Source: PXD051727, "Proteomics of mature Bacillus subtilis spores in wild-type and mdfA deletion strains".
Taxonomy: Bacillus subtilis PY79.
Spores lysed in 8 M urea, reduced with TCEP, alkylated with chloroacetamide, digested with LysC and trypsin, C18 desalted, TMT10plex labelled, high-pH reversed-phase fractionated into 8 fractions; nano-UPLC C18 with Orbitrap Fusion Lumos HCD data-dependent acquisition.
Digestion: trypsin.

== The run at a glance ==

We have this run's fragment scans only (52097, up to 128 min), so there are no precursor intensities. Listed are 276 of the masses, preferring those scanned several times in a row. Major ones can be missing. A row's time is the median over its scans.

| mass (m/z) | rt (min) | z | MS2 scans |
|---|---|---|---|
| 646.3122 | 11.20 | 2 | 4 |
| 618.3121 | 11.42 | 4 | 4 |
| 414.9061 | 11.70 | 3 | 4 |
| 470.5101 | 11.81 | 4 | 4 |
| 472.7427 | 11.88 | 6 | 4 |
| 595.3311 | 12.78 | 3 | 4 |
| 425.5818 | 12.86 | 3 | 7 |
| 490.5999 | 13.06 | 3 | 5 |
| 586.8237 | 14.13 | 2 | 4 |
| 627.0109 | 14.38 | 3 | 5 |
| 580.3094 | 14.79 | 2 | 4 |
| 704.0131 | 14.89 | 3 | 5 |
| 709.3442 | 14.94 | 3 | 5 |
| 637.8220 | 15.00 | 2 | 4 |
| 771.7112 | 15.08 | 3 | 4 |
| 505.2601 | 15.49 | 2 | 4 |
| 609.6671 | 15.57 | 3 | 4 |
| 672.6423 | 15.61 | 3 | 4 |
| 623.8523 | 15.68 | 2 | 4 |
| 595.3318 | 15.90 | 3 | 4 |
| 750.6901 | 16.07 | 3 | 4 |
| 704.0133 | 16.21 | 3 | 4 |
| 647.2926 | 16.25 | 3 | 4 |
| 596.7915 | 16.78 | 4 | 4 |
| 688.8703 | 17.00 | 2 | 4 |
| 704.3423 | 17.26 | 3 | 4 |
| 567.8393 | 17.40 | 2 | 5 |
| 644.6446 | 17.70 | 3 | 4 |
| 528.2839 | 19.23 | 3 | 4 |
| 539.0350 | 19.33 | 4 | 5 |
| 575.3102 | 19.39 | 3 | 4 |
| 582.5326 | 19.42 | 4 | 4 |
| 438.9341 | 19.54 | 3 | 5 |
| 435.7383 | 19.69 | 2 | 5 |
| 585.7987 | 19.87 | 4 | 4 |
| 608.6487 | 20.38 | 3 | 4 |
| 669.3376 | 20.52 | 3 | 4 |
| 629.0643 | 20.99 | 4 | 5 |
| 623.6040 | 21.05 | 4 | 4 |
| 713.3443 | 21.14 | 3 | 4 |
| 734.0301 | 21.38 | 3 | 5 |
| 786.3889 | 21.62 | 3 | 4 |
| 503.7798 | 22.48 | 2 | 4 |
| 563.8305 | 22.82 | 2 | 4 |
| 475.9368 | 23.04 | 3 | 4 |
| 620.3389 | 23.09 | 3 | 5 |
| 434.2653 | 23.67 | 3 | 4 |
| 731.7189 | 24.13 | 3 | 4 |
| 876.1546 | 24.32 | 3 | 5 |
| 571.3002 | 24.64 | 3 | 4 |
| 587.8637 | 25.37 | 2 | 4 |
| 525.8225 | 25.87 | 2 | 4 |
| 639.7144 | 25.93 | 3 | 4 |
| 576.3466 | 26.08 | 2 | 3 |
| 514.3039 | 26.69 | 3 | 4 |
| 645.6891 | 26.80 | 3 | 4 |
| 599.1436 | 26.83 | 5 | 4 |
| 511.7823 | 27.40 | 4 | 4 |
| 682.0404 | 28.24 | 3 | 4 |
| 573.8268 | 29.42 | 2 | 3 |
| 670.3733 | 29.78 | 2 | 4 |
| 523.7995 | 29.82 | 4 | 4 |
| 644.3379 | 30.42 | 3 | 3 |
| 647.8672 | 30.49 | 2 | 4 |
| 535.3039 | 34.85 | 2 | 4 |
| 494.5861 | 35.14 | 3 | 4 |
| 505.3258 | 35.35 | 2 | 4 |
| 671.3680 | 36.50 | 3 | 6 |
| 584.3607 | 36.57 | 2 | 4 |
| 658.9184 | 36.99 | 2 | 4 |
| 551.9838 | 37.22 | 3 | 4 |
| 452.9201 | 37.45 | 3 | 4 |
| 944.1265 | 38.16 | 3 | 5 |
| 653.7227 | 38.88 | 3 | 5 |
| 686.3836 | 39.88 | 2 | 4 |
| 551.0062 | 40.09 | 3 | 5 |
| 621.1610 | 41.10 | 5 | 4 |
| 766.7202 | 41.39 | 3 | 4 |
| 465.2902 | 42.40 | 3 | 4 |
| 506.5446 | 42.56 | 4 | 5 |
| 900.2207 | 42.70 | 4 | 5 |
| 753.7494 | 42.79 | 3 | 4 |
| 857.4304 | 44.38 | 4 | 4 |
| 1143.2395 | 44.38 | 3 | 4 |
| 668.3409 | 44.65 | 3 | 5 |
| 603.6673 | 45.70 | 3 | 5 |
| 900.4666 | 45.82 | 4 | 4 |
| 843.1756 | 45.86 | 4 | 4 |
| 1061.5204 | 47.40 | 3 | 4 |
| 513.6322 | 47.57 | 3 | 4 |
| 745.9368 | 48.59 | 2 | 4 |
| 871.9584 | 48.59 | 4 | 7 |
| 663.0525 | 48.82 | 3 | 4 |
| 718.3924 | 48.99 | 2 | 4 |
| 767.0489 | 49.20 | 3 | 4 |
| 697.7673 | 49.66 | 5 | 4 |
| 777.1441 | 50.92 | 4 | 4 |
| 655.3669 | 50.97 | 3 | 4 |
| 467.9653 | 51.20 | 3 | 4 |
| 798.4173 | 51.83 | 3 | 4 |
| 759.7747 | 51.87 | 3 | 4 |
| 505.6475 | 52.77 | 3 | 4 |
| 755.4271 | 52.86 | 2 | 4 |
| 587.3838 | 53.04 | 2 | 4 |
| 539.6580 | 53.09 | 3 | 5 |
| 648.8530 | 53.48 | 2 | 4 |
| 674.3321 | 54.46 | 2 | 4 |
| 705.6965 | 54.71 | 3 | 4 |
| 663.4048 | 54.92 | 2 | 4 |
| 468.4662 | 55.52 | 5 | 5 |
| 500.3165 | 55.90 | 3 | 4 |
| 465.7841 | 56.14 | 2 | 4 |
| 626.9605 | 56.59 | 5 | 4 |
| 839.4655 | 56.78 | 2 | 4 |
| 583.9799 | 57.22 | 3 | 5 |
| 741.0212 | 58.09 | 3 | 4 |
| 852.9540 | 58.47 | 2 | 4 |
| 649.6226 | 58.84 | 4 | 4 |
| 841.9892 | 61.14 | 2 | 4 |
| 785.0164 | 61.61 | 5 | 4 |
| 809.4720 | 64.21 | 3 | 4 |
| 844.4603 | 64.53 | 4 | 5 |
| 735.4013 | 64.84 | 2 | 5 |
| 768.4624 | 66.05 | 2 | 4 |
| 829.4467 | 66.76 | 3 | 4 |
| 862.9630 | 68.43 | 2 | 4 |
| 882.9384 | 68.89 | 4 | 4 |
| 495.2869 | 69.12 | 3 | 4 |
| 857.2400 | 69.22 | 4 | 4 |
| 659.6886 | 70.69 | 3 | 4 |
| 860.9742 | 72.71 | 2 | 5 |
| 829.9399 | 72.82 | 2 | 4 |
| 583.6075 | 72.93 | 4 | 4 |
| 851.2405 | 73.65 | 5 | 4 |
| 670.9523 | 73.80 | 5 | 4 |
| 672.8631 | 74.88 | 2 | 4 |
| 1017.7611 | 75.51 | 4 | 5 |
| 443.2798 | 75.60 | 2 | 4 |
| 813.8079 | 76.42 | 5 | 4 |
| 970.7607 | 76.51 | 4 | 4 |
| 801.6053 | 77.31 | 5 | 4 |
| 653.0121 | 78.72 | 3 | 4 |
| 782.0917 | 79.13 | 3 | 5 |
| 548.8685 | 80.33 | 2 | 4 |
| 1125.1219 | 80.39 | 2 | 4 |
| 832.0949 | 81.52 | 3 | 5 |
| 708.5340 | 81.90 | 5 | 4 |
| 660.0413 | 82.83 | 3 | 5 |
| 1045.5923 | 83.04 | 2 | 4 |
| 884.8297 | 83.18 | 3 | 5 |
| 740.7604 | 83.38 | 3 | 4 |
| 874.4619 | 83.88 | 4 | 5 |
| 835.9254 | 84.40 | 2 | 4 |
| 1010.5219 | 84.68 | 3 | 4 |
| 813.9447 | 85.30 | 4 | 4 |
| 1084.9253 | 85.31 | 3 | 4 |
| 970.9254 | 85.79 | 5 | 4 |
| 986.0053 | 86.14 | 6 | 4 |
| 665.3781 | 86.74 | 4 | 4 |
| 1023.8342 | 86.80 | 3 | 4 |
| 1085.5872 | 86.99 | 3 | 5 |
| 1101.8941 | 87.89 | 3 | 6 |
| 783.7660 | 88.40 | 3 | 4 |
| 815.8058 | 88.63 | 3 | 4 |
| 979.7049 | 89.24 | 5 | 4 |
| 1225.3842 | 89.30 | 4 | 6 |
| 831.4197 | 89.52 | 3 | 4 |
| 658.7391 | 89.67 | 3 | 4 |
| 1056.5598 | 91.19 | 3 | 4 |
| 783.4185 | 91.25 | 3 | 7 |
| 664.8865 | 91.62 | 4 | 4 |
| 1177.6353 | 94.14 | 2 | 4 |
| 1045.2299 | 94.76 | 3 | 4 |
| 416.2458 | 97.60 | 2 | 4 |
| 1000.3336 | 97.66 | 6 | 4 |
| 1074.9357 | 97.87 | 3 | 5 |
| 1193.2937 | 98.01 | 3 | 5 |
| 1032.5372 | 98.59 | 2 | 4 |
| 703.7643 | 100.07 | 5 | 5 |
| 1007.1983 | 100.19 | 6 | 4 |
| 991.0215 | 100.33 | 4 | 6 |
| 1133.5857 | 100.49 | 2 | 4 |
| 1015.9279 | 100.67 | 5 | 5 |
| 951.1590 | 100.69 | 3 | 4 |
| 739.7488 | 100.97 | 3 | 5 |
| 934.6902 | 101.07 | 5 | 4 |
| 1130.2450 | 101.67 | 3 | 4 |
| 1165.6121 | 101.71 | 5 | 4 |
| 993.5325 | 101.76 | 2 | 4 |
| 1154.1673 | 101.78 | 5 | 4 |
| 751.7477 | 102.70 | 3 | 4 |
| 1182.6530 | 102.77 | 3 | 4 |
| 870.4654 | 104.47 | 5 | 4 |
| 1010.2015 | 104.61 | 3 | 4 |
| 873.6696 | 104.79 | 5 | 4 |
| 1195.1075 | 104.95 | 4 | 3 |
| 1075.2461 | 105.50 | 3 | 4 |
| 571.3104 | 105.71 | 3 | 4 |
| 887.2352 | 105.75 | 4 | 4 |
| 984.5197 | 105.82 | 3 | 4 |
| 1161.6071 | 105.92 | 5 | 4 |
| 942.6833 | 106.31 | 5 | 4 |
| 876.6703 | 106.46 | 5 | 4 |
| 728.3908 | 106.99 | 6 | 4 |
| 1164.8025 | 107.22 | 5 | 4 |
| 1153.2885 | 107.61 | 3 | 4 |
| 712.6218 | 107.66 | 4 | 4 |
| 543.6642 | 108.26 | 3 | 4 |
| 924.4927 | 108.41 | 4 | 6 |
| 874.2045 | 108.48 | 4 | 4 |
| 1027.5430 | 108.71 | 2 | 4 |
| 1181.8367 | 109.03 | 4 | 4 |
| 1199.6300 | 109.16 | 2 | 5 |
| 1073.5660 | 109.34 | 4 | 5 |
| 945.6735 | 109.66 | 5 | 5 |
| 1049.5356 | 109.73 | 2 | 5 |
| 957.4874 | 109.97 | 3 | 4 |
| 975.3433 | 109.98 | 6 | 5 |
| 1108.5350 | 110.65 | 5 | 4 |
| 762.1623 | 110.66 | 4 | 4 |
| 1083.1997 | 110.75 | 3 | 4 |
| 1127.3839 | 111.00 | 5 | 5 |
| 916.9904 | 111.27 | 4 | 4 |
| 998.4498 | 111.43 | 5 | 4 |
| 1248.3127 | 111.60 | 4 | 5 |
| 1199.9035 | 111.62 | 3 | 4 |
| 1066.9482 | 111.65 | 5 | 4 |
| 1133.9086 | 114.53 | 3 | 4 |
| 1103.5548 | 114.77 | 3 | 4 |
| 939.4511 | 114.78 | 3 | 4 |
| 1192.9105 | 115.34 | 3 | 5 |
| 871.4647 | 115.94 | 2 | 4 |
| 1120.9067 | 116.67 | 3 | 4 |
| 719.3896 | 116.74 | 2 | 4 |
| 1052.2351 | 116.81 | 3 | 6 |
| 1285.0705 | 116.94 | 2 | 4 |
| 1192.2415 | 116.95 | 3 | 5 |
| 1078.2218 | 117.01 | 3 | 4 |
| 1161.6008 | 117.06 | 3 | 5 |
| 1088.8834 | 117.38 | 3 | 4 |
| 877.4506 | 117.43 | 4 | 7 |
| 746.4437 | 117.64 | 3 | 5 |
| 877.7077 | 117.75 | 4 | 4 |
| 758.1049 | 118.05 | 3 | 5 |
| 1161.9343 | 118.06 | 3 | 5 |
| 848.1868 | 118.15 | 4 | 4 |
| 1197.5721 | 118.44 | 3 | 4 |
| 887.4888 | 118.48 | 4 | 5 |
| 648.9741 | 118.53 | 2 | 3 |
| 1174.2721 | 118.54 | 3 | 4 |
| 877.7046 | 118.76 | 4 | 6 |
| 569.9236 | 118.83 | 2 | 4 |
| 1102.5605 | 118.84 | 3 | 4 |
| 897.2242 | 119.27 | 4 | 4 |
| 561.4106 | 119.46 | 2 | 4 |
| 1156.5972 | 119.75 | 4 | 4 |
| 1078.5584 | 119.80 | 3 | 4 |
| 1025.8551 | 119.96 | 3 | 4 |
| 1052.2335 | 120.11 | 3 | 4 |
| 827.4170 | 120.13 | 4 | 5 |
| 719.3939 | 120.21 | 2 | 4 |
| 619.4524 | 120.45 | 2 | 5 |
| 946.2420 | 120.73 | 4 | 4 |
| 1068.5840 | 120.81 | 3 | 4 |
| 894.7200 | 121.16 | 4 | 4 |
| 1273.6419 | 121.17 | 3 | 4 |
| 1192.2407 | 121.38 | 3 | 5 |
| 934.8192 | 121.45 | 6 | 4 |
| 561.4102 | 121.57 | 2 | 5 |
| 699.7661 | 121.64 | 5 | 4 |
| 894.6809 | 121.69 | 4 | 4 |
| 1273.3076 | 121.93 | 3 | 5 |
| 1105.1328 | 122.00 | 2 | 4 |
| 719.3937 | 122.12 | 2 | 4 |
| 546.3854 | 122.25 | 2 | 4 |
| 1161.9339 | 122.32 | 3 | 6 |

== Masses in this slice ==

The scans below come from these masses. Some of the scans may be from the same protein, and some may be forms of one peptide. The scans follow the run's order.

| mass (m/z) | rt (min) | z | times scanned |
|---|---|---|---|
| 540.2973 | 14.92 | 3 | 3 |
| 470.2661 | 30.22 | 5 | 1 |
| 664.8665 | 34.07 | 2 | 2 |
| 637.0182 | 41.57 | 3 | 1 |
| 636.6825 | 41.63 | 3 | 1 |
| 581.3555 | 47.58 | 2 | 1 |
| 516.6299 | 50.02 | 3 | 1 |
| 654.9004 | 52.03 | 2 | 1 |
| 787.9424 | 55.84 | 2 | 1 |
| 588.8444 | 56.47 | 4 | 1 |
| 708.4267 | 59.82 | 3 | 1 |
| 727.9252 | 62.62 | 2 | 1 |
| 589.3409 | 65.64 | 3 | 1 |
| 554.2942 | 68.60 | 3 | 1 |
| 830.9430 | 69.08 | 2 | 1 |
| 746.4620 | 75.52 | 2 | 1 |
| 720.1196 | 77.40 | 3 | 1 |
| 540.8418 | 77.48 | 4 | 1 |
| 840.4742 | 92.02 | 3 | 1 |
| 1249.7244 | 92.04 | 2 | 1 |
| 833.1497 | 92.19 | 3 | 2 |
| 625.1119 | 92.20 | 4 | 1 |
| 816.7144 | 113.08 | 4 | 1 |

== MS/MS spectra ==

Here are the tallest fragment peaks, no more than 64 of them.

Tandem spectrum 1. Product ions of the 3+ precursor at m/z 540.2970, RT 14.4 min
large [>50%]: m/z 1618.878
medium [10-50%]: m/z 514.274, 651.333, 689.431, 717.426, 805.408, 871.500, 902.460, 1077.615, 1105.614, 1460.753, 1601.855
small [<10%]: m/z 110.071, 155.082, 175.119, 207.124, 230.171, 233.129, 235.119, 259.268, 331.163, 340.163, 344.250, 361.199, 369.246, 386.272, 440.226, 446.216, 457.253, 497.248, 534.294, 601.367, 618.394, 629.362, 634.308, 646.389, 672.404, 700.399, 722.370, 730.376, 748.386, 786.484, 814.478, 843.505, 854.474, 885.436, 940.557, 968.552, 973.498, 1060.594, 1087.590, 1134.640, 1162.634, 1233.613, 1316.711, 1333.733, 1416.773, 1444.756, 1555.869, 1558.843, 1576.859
Matches: {"(tmt)-RPYAPGPHGPGQR": 0.99}
Labelled peaks: 1618.878 (prec); 871.500 (b6); 902.460 (y9); 514.274 (y5); 689.431 (a4); 1077.615 (a8); 651.333 (y6); 1105.614 (b8); 805.408 (y8); 717.426 (b4); 700.399 (b4-NH3); 968.552 (b7); 1162.634 (b9); 748.386 (y7); 457.253 (y4); 1233.613 (y12); 618.394 (a3); 1444.756 (b12); 629.362 (b3-NH3); 854.474 (b6-NH3); 843.505 (a6); 175.119 (y1); 1316.711 (b11); 814.478 (b5); 646.389 (b3); 1416.773 (a12); 497.248 (y5-NH3); 973.498 (y10); 386.272 (b1); 940.557 (a7); 235.119 (internal PH); 1134.640 (a9); 230.171 (cleaved tag); 110.071 (imm(H)); 155.082 (internal PG); 786.484 (a5); 207.124 (internal PH-CO); 885.436 (y9-NH3); 440.226 (y4-NH3); 534.294 (prec-H2O^3+); 634.308 (y6-NH3); 446.216 (internal PGPHG); 340.163 (internal GPGQ)

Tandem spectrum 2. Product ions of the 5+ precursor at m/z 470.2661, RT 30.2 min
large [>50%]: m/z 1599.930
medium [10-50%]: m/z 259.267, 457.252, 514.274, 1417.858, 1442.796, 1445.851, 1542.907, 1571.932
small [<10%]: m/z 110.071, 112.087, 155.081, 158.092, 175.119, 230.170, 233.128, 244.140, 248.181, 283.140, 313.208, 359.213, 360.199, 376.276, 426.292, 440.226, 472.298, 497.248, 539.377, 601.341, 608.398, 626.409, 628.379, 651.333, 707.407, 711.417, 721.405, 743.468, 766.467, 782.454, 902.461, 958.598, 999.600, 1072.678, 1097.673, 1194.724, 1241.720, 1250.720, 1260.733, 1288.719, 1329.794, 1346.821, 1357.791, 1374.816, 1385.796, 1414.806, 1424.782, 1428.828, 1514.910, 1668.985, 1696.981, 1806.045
Against scan 1, the neutral mass is about 728.42 Da heavier. The peaks in common include scan 1's y1, y4, y5, y6 and y9. Moved by the same mass: scan 1's b3 to 1374.816 (b7 here), b4 to 1445.851 (b8 here), b5 to 1542.907 (b9 here), b6 to 1599.930 (b10 here), b7 to 1696.981 (b11 here).
Matches: {"(tmt)-ELEK(tmt)RPYAPGPHGPGQR": 0.99}
Labelled peaks: 1599.930 (b10); 1571.932 (a10); 1417.858 (a8); 1445.851 (b8); 514.274 (y5); 457.252 (y4); 1542.907 (b9); 1374.816 (b7); 110.071 (imm(H)); 230.170 (cleaved tag); 1097.673 (b5-NH3); 1357.791 (b7-NH3); 1428.828 (b8-NH3); 360.199 (y3); 651.333 (y6); 1514.910 (a9); 175.119 (y1); 1346.821 (a7); 1696.981 (b11); 1668.985 (a11); 497.248 (y5-NH3); 902.461 (y9); 1194.724 (b6-NH3); 958.598 (b4); 601.341 (b3); 440.226 (y4-NH3); 472.298 (b2); 359.213 (b1); 155.081 (internal PG); 283.140 (internal PGQ); 158.092 (y1-NH3); 112.087 (imm(R-NH3))

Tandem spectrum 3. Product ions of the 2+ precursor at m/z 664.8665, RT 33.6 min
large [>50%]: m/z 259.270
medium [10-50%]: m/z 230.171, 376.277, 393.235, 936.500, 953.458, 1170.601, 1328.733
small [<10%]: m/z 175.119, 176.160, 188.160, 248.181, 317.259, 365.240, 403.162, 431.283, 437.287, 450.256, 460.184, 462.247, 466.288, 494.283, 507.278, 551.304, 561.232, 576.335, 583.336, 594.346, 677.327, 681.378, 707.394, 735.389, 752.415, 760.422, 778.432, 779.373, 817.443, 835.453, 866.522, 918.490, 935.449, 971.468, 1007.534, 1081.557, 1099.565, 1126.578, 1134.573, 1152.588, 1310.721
Matches: {"(tmt)-YTGPSW(diox)K(tmt)": 0.90}
Labelled peaks: 1328.733 (prec); 230.171 (cleaved tag); 376.277 (y1); 953.458 (b6); 393.235 (b1); 936.500 (y6); 835.453 (y5); 365.240 (a1); 551.304 (b3); 494.283 (b2); 778.432 (y4); 735.389 (b5); 707.394 (a5); 466.288 (a2); 935.449 (b6-H2O); 918.490 (y6-H2O); 594.346 (y2); 403.162 (internal PSW(diox)); 460.184 (internal GPSW(diox)); 817.443 (y5-H2O); 681.378 (y3); 576.335 (y2-H2O); 760.422 (y4-H2O)

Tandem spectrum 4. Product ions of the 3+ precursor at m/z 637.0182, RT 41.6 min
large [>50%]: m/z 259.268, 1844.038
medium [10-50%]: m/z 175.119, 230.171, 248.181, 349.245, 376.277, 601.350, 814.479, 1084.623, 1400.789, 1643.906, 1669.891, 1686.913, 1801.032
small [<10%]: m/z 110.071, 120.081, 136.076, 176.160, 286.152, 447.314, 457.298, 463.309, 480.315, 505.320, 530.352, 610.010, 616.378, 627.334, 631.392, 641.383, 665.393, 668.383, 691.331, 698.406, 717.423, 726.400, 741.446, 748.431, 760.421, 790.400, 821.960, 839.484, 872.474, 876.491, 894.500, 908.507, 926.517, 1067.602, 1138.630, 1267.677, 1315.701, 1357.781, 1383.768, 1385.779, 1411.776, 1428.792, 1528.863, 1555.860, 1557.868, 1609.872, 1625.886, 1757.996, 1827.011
Matches: {"(tmt)-LHGQTQAAGFYEK(tmt) via the M+1 peak": 0.90}
Labelled peaks: 230.171 (cleaved tag); 376.277 (y1); 110.071 (imm(H)); 120.081 (imm(F)); 748.431 (b5-H2O); 505.320 (y2); 668.383 (y3); 480.315 (b2); 665.393 (b4); 872.474 (y5); 876.491 (b6-H2O); 894.500 (b6); 136.076 (imm(Y))

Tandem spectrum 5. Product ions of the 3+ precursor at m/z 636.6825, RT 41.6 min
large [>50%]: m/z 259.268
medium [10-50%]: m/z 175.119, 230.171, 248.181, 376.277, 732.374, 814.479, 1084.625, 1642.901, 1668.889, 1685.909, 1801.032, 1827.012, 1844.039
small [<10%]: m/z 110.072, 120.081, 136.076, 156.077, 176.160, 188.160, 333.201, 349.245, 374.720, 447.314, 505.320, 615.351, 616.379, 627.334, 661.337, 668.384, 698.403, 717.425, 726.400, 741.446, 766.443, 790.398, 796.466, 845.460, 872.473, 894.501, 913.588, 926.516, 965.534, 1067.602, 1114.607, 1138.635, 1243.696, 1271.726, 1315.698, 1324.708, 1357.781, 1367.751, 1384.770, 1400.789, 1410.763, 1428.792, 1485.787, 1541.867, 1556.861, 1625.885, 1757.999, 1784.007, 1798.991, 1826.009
Matches: {"(tmt)-LHGQTQAAGFYEK(tmt)": 0.90}
Labelled peaks: 230.171 (cleaved tag); 376.277 (y1); 110.072 (imm(H)); 374.720 (b5-H2O^2+); 120.081 (imm(F)); 668.384 (y3); 894.501 (b6); 505.320 (y2); 965.534 (b7); 766.443 (b5); 872.473 (y5); 333.201 (b4^2+); 136.076 (imm(Y))

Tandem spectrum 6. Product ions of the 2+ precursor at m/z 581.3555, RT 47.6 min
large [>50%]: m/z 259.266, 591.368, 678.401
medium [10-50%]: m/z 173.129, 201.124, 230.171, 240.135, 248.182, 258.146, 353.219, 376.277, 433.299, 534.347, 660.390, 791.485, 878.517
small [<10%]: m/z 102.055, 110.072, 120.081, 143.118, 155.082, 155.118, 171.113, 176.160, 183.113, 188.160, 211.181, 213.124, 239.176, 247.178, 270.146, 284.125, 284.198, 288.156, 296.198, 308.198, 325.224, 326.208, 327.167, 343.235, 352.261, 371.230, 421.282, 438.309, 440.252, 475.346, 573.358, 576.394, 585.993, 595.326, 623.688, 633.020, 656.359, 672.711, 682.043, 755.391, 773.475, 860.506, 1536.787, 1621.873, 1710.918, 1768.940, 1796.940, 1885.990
Matches: {"LGISLSGTGK(tmt)": 0.99}
Labelled peaks: 678.401 (y5); 591.368 (y4); 433.299 (y2); 376.277 (y1); 878.517 (y7); 230.171 (cleaved tag); 791.485 (y6); 534.347 (y3); 173.129 (internal IS-CO); 660.390 (y5-H2O); 353.219 (b4-H2O); 201.124 (internal IS); 258.146 (internal GIS); 240.135 (internal GIS-H2O); 171.113 (b2); 573.358 (y4-H2O); 371.230 (b4); 860.506 (y7-H2O); 143.118 (a2); 284.198 (b3); 343.235 (a4); 773.475 (y6-H2O); 183.113 (internal IS-H2O); 288.156 (internal SLS); 270.146 (internal SLS-H2O)

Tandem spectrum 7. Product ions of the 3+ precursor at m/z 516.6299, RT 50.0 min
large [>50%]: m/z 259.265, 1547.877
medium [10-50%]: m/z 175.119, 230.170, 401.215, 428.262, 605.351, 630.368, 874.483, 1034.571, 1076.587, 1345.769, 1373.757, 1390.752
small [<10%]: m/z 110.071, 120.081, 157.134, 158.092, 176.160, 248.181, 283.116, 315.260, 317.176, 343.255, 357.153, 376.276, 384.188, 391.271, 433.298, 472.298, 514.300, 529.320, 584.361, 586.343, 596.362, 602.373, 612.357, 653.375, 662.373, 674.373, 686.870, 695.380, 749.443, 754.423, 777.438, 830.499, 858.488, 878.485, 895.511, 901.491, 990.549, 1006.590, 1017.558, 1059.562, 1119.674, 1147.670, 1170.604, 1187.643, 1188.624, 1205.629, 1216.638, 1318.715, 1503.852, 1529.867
Matches: {"(tmt)-LEGTFTRLPER": 0.99}
Labelled peaks: 1547.877 (prec); 175.119 (y1); 230.170 (cleaved tag); 1345.769 (a10); 630.368 (b4); 1373.757 (b10); 401.215 (y3); 1076.587 (y9); 754.423 (y6-NH3); 120.081 (imm(F)); 514.300 (y4); 529.320 (b3); 1205.629 (y10); 315.260 (a1); 777.438 (b5); 653.375 (y5-NH3); 343.255 (b1); 472.298 (b2); 901.491 (y7-NH3); 602.373 (a4); 1059.562 (y9-NH3); 384.188 (y3-NH3); 612.357 (b4-H2O); 1147.670 (b8); 1017.558 (b7-NH3); 1119.674 (a8); 158.092 (y1-NH3); 749.443 (a5); 878.485 (b6)

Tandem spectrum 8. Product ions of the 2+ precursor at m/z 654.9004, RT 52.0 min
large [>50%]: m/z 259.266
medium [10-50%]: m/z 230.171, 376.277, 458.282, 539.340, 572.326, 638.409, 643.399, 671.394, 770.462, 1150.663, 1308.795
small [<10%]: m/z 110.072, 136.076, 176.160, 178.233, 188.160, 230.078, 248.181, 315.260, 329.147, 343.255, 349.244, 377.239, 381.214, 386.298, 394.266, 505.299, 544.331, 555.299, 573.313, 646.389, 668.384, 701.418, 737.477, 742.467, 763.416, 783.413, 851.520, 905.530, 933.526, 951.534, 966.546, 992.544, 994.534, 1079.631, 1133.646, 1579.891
Matches: {"(tmt)-LDNVVYK(tmt)": 0.99}
Labelled peaks: 1308.795 (prec); 230.171 (cleaved tag); 458.282 (b2); 671.394 (b4); 539.340 (y2); 572.326 (b3); 770.462 (b5); 643.399 (a4); 376.277 (y1); 638.409 (y3); 851.520 (y5); 315.260 (a1); 966.546 (y6); 343.255 (b1); 933.526 (b6); 737.477 (y4); 544.331 (a3); 742.467 (a5); 136.076 (imm(Y)); 646.389 (prec-NH3^2+); 329.147 (internal DNV); 905.530 (a6); 555.299 (b3-NH3)

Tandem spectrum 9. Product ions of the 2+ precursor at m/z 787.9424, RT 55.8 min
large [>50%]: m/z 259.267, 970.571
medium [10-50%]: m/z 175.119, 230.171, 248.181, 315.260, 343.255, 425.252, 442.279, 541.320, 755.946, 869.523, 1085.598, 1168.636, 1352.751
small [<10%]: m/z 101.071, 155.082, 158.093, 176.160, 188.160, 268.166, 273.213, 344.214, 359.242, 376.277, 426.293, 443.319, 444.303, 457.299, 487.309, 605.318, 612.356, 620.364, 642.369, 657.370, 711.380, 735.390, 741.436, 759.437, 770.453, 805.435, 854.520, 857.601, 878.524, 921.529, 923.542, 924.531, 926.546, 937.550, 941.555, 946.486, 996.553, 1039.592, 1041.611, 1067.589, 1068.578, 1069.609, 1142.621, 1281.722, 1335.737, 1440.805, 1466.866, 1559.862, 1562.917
Matches: {"(tmt)-LM(ox)N(deam)TVLSQPGIR": 0.99}
Labelled peaks: 970.571 (y9); 230.171 (cleaved tag); 755.946 (prec-CH4SO^2+); 541.320 (b3-CH4SO); 425.252 (y4-NH3); 315.260 (a1); 1168.636 (y11-CH4SO); 343.255 (b1); 175.119 (y1); 1085.598 (y10); 869.523 (y8); 442.279 (y4); 741.436 (b5-CH4SO); 1069.609 (b8-CH4SO); 426.293 (b2-CH4SO); 642.369 (b4-CH4SO); 854.520 (b6-CH4SO); 605.318 (b3); 1067.589 (y10-H2O); 941.555 (b7-CH4SO); 805.435 (b5); 770.453 (y7); 657.370 (y6); 1068.578 (y10-NH3); 268.166 (internal PGI); 158.093 (y1-NH3); 101.071 (imm(Q))

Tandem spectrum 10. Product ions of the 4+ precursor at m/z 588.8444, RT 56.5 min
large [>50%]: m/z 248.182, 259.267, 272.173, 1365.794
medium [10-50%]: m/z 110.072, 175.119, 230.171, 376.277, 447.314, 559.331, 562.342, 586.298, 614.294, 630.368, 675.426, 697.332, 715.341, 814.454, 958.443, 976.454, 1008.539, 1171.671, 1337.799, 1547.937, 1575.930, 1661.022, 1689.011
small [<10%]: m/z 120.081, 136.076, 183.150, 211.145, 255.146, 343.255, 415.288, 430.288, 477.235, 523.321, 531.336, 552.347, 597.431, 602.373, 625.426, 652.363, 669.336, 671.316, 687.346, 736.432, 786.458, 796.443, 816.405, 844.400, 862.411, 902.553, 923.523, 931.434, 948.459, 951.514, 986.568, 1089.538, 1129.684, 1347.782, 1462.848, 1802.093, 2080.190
Matches: {"(tmt)-LSEAPSHGK(tmt)PIILYDPR via the M+1 peak": 0.99}
Labelled peaks: 272.173 (y2); 1365.794 (b9); 1547.937 (a11); 630.368 (b4); 230.171 (cleaved tag); 1575.930 (b11); 559.331 (b3); 175.119 (y1); 814.454 (b6); 110.072 (imm(H)); 1689.011 (b12); 1337.799 (a9); 1008.539 (b8); 1661.022 (a12); 1462.848 (b10); 415.288 (internal GK(tmt)); 255.146 (y2-NH3); 923.523 (a7); 796.443 (b6-H2O); 786.458 (a6); 1802.093 (b13); 136.076 (imm(Y)); 951.514 (b7); 2080.190 (b15); 552.347 (internal HGK(tmt)); 736.432 (internal PSHGK(tmt)); 430.288 (b2); 531.336 (a3); 211.145 (internal PI); 625.426 (internal GK(tmt)PI); 343.255 (b1); 602.373 (a4); 183.150 (internal PI-CO); 986.568 (y8); 1347.782 (b9-H2O)

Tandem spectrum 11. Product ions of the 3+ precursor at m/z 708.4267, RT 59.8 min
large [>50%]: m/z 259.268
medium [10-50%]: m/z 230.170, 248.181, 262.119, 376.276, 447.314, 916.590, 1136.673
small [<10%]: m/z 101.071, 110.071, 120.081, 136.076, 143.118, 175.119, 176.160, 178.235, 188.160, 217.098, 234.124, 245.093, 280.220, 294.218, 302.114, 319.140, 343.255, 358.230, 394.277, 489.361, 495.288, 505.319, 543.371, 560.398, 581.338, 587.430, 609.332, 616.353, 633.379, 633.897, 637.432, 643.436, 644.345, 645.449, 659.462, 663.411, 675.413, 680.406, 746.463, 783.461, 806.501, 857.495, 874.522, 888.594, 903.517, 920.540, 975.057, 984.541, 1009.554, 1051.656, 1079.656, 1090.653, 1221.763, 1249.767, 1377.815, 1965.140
Matches: {"(tmt)-K(tmt)LSEYGLQLQEK(tmt)": 0.99}
Labelled peaks: 230.170 (cleaved tag); 1136.673 (b6); 376.276 (y1); 916.590 (b4); 1221.763 (a7); 1377.815 (b8); 1079.656 (b5); 633.379 (y3); 1249.767 (b7); 888.594 (a4); 1051.656 (a5); 505.319 (y2); 746.463 (y4); 136.076 (imm(Y)); 680.406 (b8-H2O^2+); 616.353 (y3-NH3); 857.495 (y5-NH3); 587.430 (b1); 874.522 (y5); 101.071 (imm(Q)); 394.277 (b3^2+); 294.218 (b1^2+)

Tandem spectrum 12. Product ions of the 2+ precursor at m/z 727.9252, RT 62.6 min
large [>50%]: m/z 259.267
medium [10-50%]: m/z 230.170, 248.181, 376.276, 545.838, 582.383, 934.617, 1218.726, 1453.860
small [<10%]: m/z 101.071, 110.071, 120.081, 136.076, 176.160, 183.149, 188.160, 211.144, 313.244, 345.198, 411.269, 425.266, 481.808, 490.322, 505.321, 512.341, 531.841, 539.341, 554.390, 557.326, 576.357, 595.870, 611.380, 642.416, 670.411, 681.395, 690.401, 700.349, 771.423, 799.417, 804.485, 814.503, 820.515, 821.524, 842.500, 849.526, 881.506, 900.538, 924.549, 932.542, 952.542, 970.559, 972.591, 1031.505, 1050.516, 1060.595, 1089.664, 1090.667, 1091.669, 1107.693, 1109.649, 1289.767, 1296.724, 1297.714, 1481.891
Matches: {"(tmt)-N(deam)K(tmt)FIQQAF": 0.75}
Labelled peaks: 230.170 (cleaved tag); 1218.726 (b6); 545.838 (b5^2+); 481.808 (b4^2+); 345.198 (b1); 821.524 (a3); 849.526 (b3); 120.081 (imm(F)); 1091.669 (b5 isotope); 1090.667 (b5); 1289.767 (b7); 101.071 (imm(Q))

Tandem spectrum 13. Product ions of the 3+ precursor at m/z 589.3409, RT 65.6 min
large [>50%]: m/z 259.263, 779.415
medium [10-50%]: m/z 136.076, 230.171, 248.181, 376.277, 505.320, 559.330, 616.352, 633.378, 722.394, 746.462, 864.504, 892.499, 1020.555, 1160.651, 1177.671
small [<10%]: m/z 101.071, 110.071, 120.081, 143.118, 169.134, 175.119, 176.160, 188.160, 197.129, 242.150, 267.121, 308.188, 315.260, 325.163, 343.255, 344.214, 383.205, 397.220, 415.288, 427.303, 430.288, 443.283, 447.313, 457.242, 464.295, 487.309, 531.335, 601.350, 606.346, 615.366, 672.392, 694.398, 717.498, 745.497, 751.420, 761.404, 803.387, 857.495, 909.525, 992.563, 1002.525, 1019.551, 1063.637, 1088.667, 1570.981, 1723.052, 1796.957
Compared with scan 11, the neutral mass is about 357.26 Da lighter. Shared peaks include that scan's y1, y2, y3 and y4. Moved by the same mass: that scan's b4 to 559.330 (b3 here), b5 to 722.394 (b4 here), b6 to 779.415 (b5 here), b7 to 892.499 (b6 here), b8 to 1020.555 (b7 here).
Matches: {"(tmt)-LSEYGLQLQEK(tmt)": 0.99}
Labelled peaks: 779.415 (b5); 376.277 (y1); 230.171 (cleaved tag); 559.330 (b3); 505.320 (y2); 633.378 (y3); 892.499 (b6); 1020.555 (b7); 722.394 (b4); 136.076 (imm(Y)); 746.462 (y4); 864.504 (a6); 616.352 (y3-NH3); 343.255 (b1); 694.398 (a4); 101.071 (imm(Q)); 308.188 (y3-H2O^2+); 487.309 (y2-H2O); 857.495 (y5-NH3); 992.563 (a7); 430.288 (b2); 315.260 (a1); 531.335 (a3); 751.420 (a5); 761.404 (b5-H2O); 242.150 (internal LQ); 615.366 (y3-H2O)

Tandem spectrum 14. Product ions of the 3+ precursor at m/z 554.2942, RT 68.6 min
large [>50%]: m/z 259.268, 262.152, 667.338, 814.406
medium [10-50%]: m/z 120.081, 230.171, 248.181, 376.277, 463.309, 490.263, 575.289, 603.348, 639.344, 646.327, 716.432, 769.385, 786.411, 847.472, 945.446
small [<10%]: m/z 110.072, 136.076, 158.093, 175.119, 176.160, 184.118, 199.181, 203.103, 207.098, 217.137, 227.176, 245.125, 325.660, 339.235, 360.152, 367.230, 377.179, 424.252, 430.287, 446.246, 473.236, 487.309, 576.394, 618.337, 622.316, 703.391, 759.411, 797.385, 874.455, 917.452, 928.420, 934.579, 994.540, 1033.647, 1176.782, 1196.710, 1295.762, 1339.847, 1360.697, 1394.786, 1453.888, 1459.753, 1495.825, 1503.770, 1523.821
Matches: {"(tmt)-HGENFMILLDSR": 0.99}
Labelled peaks: 667.338 (b4); 262.152 (y2); 814.406 (b5); 786.411 (a5); 716.432 (y6); 603.348 (y5); 230.171 (cleaved tag); 120.081 (imm(F)); 847.472 (y7); 945.446 (b6); 490.263 (y4); 639.344 (a4); 367.230 (b1); 175.119 (y1); 110.072 (imm(H)); 377.179 (y3); 917.452 (a6); 199.181 (internal IL-CO); 424.252 (b2); 325.660 (b4-NH3^2+); 245.125 (y2-NH3); 227.176 (internal IL); 158.093 (y1-NH3); 360.152 (y3-NH3); 797.385 (b5-NH3); 473.236 (y4-NH3); 994.540 (y8); 184.118 (b1^2+); 339.235 (a1); 928.420 (b6-NH3)
Probable second peptide in the scan: (tmt)-SEEALNYK(tmt)EILSK(tmt) (4+), giving 376.277 (y1); 446.246 (b2); 463.309 (y2); 575.289 (b3); 576.394 (y3); 646.327 (b4); 759.411 (b5)

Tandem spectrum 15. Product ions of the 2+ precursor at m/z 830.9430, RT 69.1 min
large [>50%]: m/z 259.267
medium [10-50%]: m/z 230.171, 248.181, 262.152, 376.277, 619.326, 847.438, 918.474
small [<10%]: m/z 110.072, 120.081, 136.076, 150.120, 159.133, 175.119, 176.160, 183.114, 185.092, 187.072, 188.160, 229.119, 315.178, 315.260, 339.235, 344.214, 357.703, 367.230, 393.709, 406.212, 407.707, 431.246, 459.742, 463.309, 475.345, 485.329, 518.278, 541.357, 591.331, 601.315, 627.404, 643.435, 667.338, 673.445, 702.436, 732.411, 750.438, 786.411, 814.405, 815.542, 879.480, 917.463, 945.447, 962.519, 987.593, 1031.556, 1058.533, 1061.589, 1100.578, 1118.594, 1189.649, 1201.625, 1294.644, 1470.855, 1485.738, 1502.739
The same neutral mass as scan 14, at another charge and at about the same time. The peaks in common include scan 14's b1, b4, b5, b6, y1 and y2.
Matches: {"(tmt)-HGENFMILLDSR": 0.90}
Labelled peaks: 230.171 (cleaved tag); 262.152 (y2); 110.072 (imm(H)); 945.447 (b6); 814.405 (b5); 175.119 (y1); 1294.644 (y11); 120.081 (imm(F)); 667.338 (b4); 1058.533 (b7); 367.230 (b1); 786.411 (a5); 339.235 (a1)
Probable second peptide in the scan: (tmt)-NSSTIDALSTM(ox)VM(ox)EGSMVK(tmt) (3+), giving 376.277 (y1); 431.246 (b2); 475.345 (y2); 518.278 (b3); 619.326 (b4); 732.411 (b5); 750.438 (y5); 847.438 (b6); 879.480 (y6); 918.474 (b7); 1031.556 (b8); 1118.594 (b9)

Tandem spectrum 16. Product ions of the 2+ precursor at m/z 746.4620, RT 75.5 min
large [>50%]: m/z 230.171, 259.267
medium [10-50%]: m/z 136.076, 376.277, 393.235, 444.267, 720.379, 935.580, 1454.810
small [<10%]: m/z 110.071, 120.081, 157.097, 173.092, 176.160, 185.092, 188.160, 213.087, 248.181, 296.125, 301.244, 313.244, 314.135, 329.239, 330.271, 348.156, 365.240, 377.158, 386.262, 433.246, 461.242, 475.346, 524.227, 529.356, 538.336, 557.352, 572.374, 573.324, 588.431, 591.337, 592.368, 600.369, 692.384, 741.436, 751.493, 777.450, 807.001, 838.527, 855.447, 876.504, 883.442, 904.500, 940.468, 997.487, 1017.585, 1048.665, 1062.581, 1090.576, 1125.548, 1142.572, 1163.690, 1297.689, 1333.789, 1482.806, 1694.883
Matches: {"(tmt)-VDIPSYLVK(tmt)": 0.99}
Labelled peaks: 230.171 (cleaved tag); 444.267 (b2); 935.580 (y6); 376.277 (y1); 136.076 (imm(Y)); 557.352 (b3); 475.346 (y2); 329.239 (b1); 301.244 (a1); 904.500 (b6); 529.356 (a3); 588.431 (y3); 1048.665 (y7); 1017.585 (b7); 348.156 (internal PSY); 461.242 (internal IPSY); 876.504 (a6); 741.436 (b5); 838.527 (y5); 751.493 (y4); 1163.690 (y8)

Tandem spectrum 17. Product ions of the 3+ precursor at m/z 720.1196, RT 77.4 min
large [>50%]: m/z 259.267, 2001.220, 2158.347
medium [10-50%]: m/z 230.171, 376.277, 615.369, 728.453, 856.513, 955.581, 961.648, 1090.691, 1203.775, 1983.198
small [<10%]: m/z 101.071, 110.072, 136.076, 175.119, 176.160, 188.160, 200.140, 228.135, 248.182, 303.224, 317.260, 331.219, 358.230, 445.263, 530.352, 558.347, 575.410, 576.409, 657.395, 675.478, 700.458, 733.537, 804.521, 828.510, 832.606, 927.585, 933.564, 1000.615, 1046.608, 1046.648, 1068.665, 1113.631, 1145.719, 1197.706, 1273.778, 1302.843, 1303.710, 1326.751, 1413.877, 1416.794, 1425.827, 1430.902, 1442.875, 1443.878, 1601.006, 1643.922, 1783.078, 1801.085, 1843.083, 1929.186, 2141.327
Matches: {"(tmt)-TNLGIQVIEEVK(tmt)K(tmt)": 0.99}
Labelled peaks: 2158.347 (prec); 230.171 (cleaved tag); 615.369 (b4); 856.513 (b6); 728.453 (b5); 1203.775 (y6); 1090.691 (y5); 955.581 (b7); 376.277 (y1); 961.648 (y4); 445.263 (b2); 832.606 (y3); 733.537 (y2); 1302.843 (y7); 558.347 (b3); 1430.902 (y8); 530.352 (a3); 1601.006 (y10); 331.219 (b1); 700.458 (a5); 1413.877 (y8-NH3); 1068.665 (b8); 1197.706 (b9); 1326.751 (b10); 303.224 (a1); 1783.078 (b12); 101.071 (imm(Q)); 927.585 (a7); 1425.827 (b11)

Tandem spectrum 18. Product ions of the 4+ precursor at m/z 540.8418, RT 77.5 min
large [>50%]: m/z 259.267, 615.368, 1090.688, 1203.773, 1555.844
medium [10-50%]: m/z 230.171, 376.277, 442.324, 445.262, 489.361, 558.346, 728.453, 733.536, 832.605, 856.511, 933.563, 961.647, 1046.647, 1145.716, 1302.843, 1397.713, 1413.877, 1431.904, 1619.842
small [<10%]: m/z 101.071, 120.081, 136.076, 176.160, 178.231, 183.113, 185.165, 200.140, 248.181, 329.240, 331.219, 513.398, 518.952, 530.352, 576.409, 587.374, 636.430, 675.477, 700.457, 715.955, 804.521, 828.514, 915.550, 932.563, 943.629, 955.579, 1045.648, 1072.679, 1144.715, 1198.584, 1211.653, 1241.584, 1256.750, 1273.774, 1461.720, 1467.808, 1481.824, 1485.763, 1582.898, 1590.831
Matches: {"(tmt)-TNLGIQVIEEVK(tmt)K(tmt) via the M+2 peak": 0.99}
Labelled peaks: 615.368 (b4); 1203.773 (y6); 1090.688 (y5); 1302.843 (y7); 728.453 (b5); 961.647 (y4); 445.262 (b2); 856.511 (b6); 376.277 (y1); 230.171 (cleaved tag); 1413.877 (y8-NH3); 558.346 (b3); 832.605 (y3); 733.536 (y2); 700.457 (a5); 530.352 (a3); 1072.679 (y5-H2O); 955.579 (b7); 828.514 (a6); 101.071 (imm(Q)); 331.219 (b1); 943.629 (y4-H2O); 587.374 (a4); 715.955 (y8^2+)

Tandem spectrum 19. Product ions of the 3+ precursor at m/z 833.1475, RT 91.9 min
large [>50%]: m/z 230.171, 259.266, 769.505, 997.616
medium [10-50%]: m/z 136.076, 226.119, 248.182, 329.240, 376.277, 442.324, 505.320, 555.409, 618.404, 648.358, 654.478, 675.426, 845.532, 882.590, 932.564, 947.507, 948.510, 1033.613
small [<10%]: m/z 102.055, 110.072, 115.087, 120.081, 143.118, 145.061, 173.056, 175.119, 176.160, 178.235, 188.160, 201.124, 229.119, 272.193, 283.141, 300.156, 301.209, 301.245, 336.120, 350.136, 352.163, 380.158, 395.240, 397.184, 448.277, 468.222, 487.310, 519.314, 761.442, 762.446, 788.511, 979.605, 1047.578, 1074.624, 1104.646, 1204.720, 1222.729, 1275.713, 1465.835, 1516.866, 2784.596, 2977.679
Matches: {"(tmt)-VLLVDIDPQGNATSGLGIEK(tmt)": 0.99}
Labelled peaks: 997.616 (b7); 769.505 (b5); 230.171 (cleaved tag); 675.426 (y4); 555.409 (b3); 505.320 (y2); 376.277 (y1); 442.324 (b2); 654.478 (b4); 329.240 (b1); 932.564 (y7); 845.532 (y6); 226.119 (internal PQ); 1033.613 (y8); 882.590 (b6); 618.404 (y3); 788.511 (y5); 301.245 (a1); 468.222 (internal PQGNA); 397.184 (internal PQGN); 283.141 (internal PQG); 1104.646 (y9); 1275.713 (y11); 201.124 (internal DI-CO); 229.119 (internal DI); 1204.720 (b9-H2O); 979.605 (b7-H2O); 487.310 (y2-H2O); 102.055 (imm(E)); 1222.729 (b9); 300.156 (internal GIE); 145.061 (internal SG)

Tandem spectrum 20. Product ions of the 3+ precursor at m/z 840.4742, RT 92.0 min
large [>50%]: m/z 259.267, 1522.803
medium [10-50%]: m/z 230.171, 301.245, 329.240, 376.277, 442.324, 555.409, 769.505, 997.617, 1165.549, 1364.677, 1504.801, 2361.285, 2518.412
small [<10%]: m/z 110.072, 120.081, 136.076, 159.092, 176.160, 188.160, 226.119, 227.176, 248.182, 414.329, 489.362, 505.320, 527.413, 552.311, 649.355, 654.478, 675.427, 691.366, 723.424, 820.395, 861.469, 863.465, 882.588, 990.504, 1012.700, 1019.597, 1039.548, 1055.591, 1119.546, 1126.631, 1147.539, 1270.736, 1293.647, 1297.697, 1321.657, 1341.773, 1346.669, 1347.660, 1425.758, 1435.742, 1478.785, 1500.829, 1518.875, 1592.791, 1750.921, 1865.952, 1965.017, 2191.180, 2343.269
Matches: none found

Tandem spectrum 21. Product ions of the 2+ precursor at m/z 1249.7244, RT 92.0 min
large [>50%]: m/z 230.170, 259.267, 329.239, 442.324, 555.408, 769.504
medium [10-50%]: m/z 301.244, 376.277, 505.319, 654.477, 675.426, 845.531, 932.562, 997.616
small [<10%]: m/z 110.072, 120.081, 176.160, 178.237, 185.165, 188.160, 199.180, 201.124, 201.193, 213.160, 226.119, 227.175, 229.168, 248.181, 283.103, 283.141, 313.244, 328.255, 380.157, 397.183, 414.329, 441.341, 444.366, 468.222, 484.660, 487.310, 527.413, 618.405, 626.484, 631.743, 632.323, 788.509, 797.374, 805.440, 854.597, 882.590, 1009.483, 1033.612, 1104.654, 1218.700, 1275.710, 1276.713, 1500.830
Matches: {"(tmt)-VLLVDIDPQGNATSGLGIEK(tmt) via the M+1 peak": 0.99}
Labelled peaks: 442.324 (b2); 769.504 (b5); 230.170 (cleaved tag); 555.408 (b3); 329.239 (b1); 997.616 (b7); 301.244 (a1); 376.277 (y1); 675.426 (y4); 654.477 (b4); 505.319 (y2); 932.562 (y7); 845.531 (y6); 1500.830 (y13); 1033.612 (y8); 527.413 (a3); 882.590 (b6); 1104.654 (y9); 788.509 (y5); 414.329 (a2); 1276.713 (y11 isotope); 226.119 (internal PQ); 618.405 (y3); 1275.710 (y11); 626.484 (a4); 854.597 (a6); 1218.700 (y10); 397.183 (internal PQGN); 283.141 (internal PQG); 199.180 (internal LL-CO); 468.222 (internal PQGNA); 227.175 (internal LL); 213.160 (internal LV); 487.310 (y2-H2O); 185.165 (internal LV-CO)

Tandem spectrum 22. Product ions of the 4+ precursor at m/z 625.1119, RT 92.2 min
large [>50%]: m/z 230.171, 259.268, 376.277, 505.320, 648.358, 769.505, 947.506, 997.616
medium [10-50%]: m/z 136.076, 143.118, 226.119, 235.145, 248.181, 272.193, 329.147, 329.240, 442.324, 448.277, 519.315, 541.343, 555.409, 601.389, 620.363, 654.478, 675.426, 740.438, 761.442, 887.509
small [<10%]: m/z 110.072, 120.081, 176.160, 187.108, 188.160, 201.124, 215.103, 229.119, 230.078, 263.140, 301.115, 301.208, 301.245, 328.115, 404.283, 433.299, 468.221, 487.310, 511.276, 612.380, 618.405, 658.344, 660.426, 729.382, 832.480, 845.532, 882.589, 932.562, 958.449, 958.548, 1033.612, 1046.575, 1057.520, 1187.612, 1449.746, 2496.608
The same neutral mass as scan 19, in a different charge state and at about the same time. Shared peaks include that scan's b7, y1, y2, y3, y4, y6, y7 and y8.
Matches: {"(tmt)-VLLVDIDPQGNATSGLGIEK(tmt)": 0.99}
Labelled peaks: 230.171 (cleaved tag); 769.505 (b5); 505.320 (y2); 997.616 (b7); 376.277 (y1); 555.409 (b3); 675.426 (y4); 442.324 (b2); 654.478 (b4); 329.240 (b1); 618.405 (y3); 882.589 (b6); 487.310 (y2-H2O); 932.562 (y7); 845.532 (y6); 1033.612 (y8); 301.245 (a1); 468.221 (internal PQGNA)

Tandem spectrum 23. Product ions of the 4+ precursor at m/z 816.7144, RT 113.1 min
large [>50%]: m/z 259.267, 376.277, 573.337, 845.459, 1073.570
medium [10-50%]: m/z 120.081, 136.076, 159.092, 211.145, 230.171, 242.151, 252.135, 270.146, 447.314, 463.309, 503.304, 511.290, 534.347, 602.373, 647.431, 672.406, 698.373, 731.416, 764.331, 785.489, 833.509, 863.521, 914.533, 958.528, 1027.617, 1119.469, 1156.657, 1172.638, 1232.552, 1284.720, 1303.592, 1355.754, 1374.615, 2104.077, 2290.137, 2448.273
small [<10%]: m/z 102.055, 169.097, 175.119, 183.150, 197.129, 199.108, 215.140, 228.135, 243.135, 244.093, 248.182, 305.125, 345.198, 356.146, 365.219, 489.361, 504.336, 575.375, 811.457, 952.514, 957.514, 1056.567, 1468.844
Matches: {"(tmt)-ATTVENLDVIPATIQLAGAEIELVPTISR": 0.99}
Labelled peaks: 1073.570 (b8); 573.337 (y5); 845.459 (b6); 731.416 (b5); 602.373 (b4); 230.171 (cleaved tag); 914.533 (y8); 1284.720 (y12); 1355.754 (y13); 1172.638 (b9); 672.406 (y6); 785.489 (y7); 503.304 (b3); 1027.617 (y9); 252.135 (internal PAT-H2O); 242.151 (internal LAG); 270.146 (internal PAT); 511.290 (internal PATIQ); 1156.657 (y10); 102.055 (imm(E)); 175.119 (y1); 1468.844 (y14)

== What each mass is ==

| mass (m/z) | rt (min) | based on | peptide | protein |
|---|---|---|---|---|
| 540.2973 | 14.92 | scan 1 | (tmt)-RPYAPGPHGPGQR | rpsD |
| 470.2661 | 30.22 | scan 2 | (tmt)-ELEK(tmt)RPYAPGPHGPGQR | rpsD |
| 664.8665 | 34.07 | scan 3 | (tmt)-YTGPSW(diox)K(tmt) | rpsD |
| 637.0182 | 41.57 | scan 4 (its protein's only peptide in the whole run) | (tmt)-LHGQTQAAGFYEK(tmt) via the M+1 peak | yybD (rests on one peptide) |
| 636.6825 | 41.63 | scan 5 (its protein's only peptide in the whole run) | (tmt)-LHGQTQAAGFYEK(tmt) | yybD (rests on one peptide) |
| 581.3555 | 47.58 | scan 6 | LGISLSGTGK(tmt) | rpsD |
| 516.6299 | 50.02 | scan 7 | (tmt)-LEGTFTRLPER | rpsD |
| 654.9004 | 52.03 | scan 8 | (tmt)-LDNVVYK(tmt) | rpsD |
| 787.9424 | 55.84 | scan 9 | (tmt)-LM(ox)N(deam)TVLSQPGIR | yqgO |
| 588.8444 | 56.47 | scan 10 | (tmt)-LSEAPSHGK(tmt)PIILYDPR via the M+1 peak | soj |
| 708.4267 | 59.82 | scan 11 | (tmt)-K(tmt)LSEYGLQLQEK(tmt) | rpsD |
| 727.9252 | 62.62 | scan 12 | (tmt)-N(deam)K(tmt)FIQQAF (uncertain) | yqgO, if the peptide is right |
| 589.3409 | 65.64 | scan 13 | (tmt)-LSEYGLQLQEK(tmt) | rpsD |
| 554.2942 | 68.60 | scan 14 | (tmt)-HGENFMILLDSR | rpsD |
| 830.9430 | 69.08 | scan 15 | (tmt)-HGENFMILLDSR | rpsD |
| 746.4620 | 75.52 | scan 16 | (tmt)-VDIPSYLVK(tmt) | rpsD |
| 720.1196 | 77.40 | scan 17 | (tmt)-TNLGIQVIEEVK(tmt)K(tmt) | soj |
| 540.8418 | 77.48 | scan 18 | (tmt)-TNLGIQVIEEVK(tmt)K(tmt) via the M+2 peak | soj |
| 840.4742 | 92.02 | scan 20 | unknown | - |
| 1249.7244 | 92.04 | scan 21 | (tmt)-VLLVDIDPQGNATSGLGIEK(tmt) via the M+1 peak | soj |
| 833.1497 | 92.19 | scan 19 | (tmt)-VLLVDIDPQGNATSGLGIEK(tmt) | soj |
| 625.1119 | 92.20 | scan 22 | (tmt)-VLLVDIDPQGNATSGLGIEK(tmt) | soj |
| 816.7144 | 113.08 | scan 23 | (tmt)-ATTVENLDVIPATIQLAGAEIELVPTISR | soj |

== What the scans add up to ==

- Scans 1, 2, 3, 6, 7, 8, 11, 13, 14, 15 and 16: 10 peptides of Small ribosomal subunit protein uS4 (rpsD, P21466). These scans cover residues 4-10, 15-41, 43-54, 82-100, 126-134 and 172-182 of its 200 residues.
- Scans 10, 17, 18, 19, 21, 22 and 23: 4 peptides of Sporulation initiation inhibitor protein Soj (soj, P37522). These scans cover residues 34-53, 76-104, 190-202 and 219-235 of its 253 residues.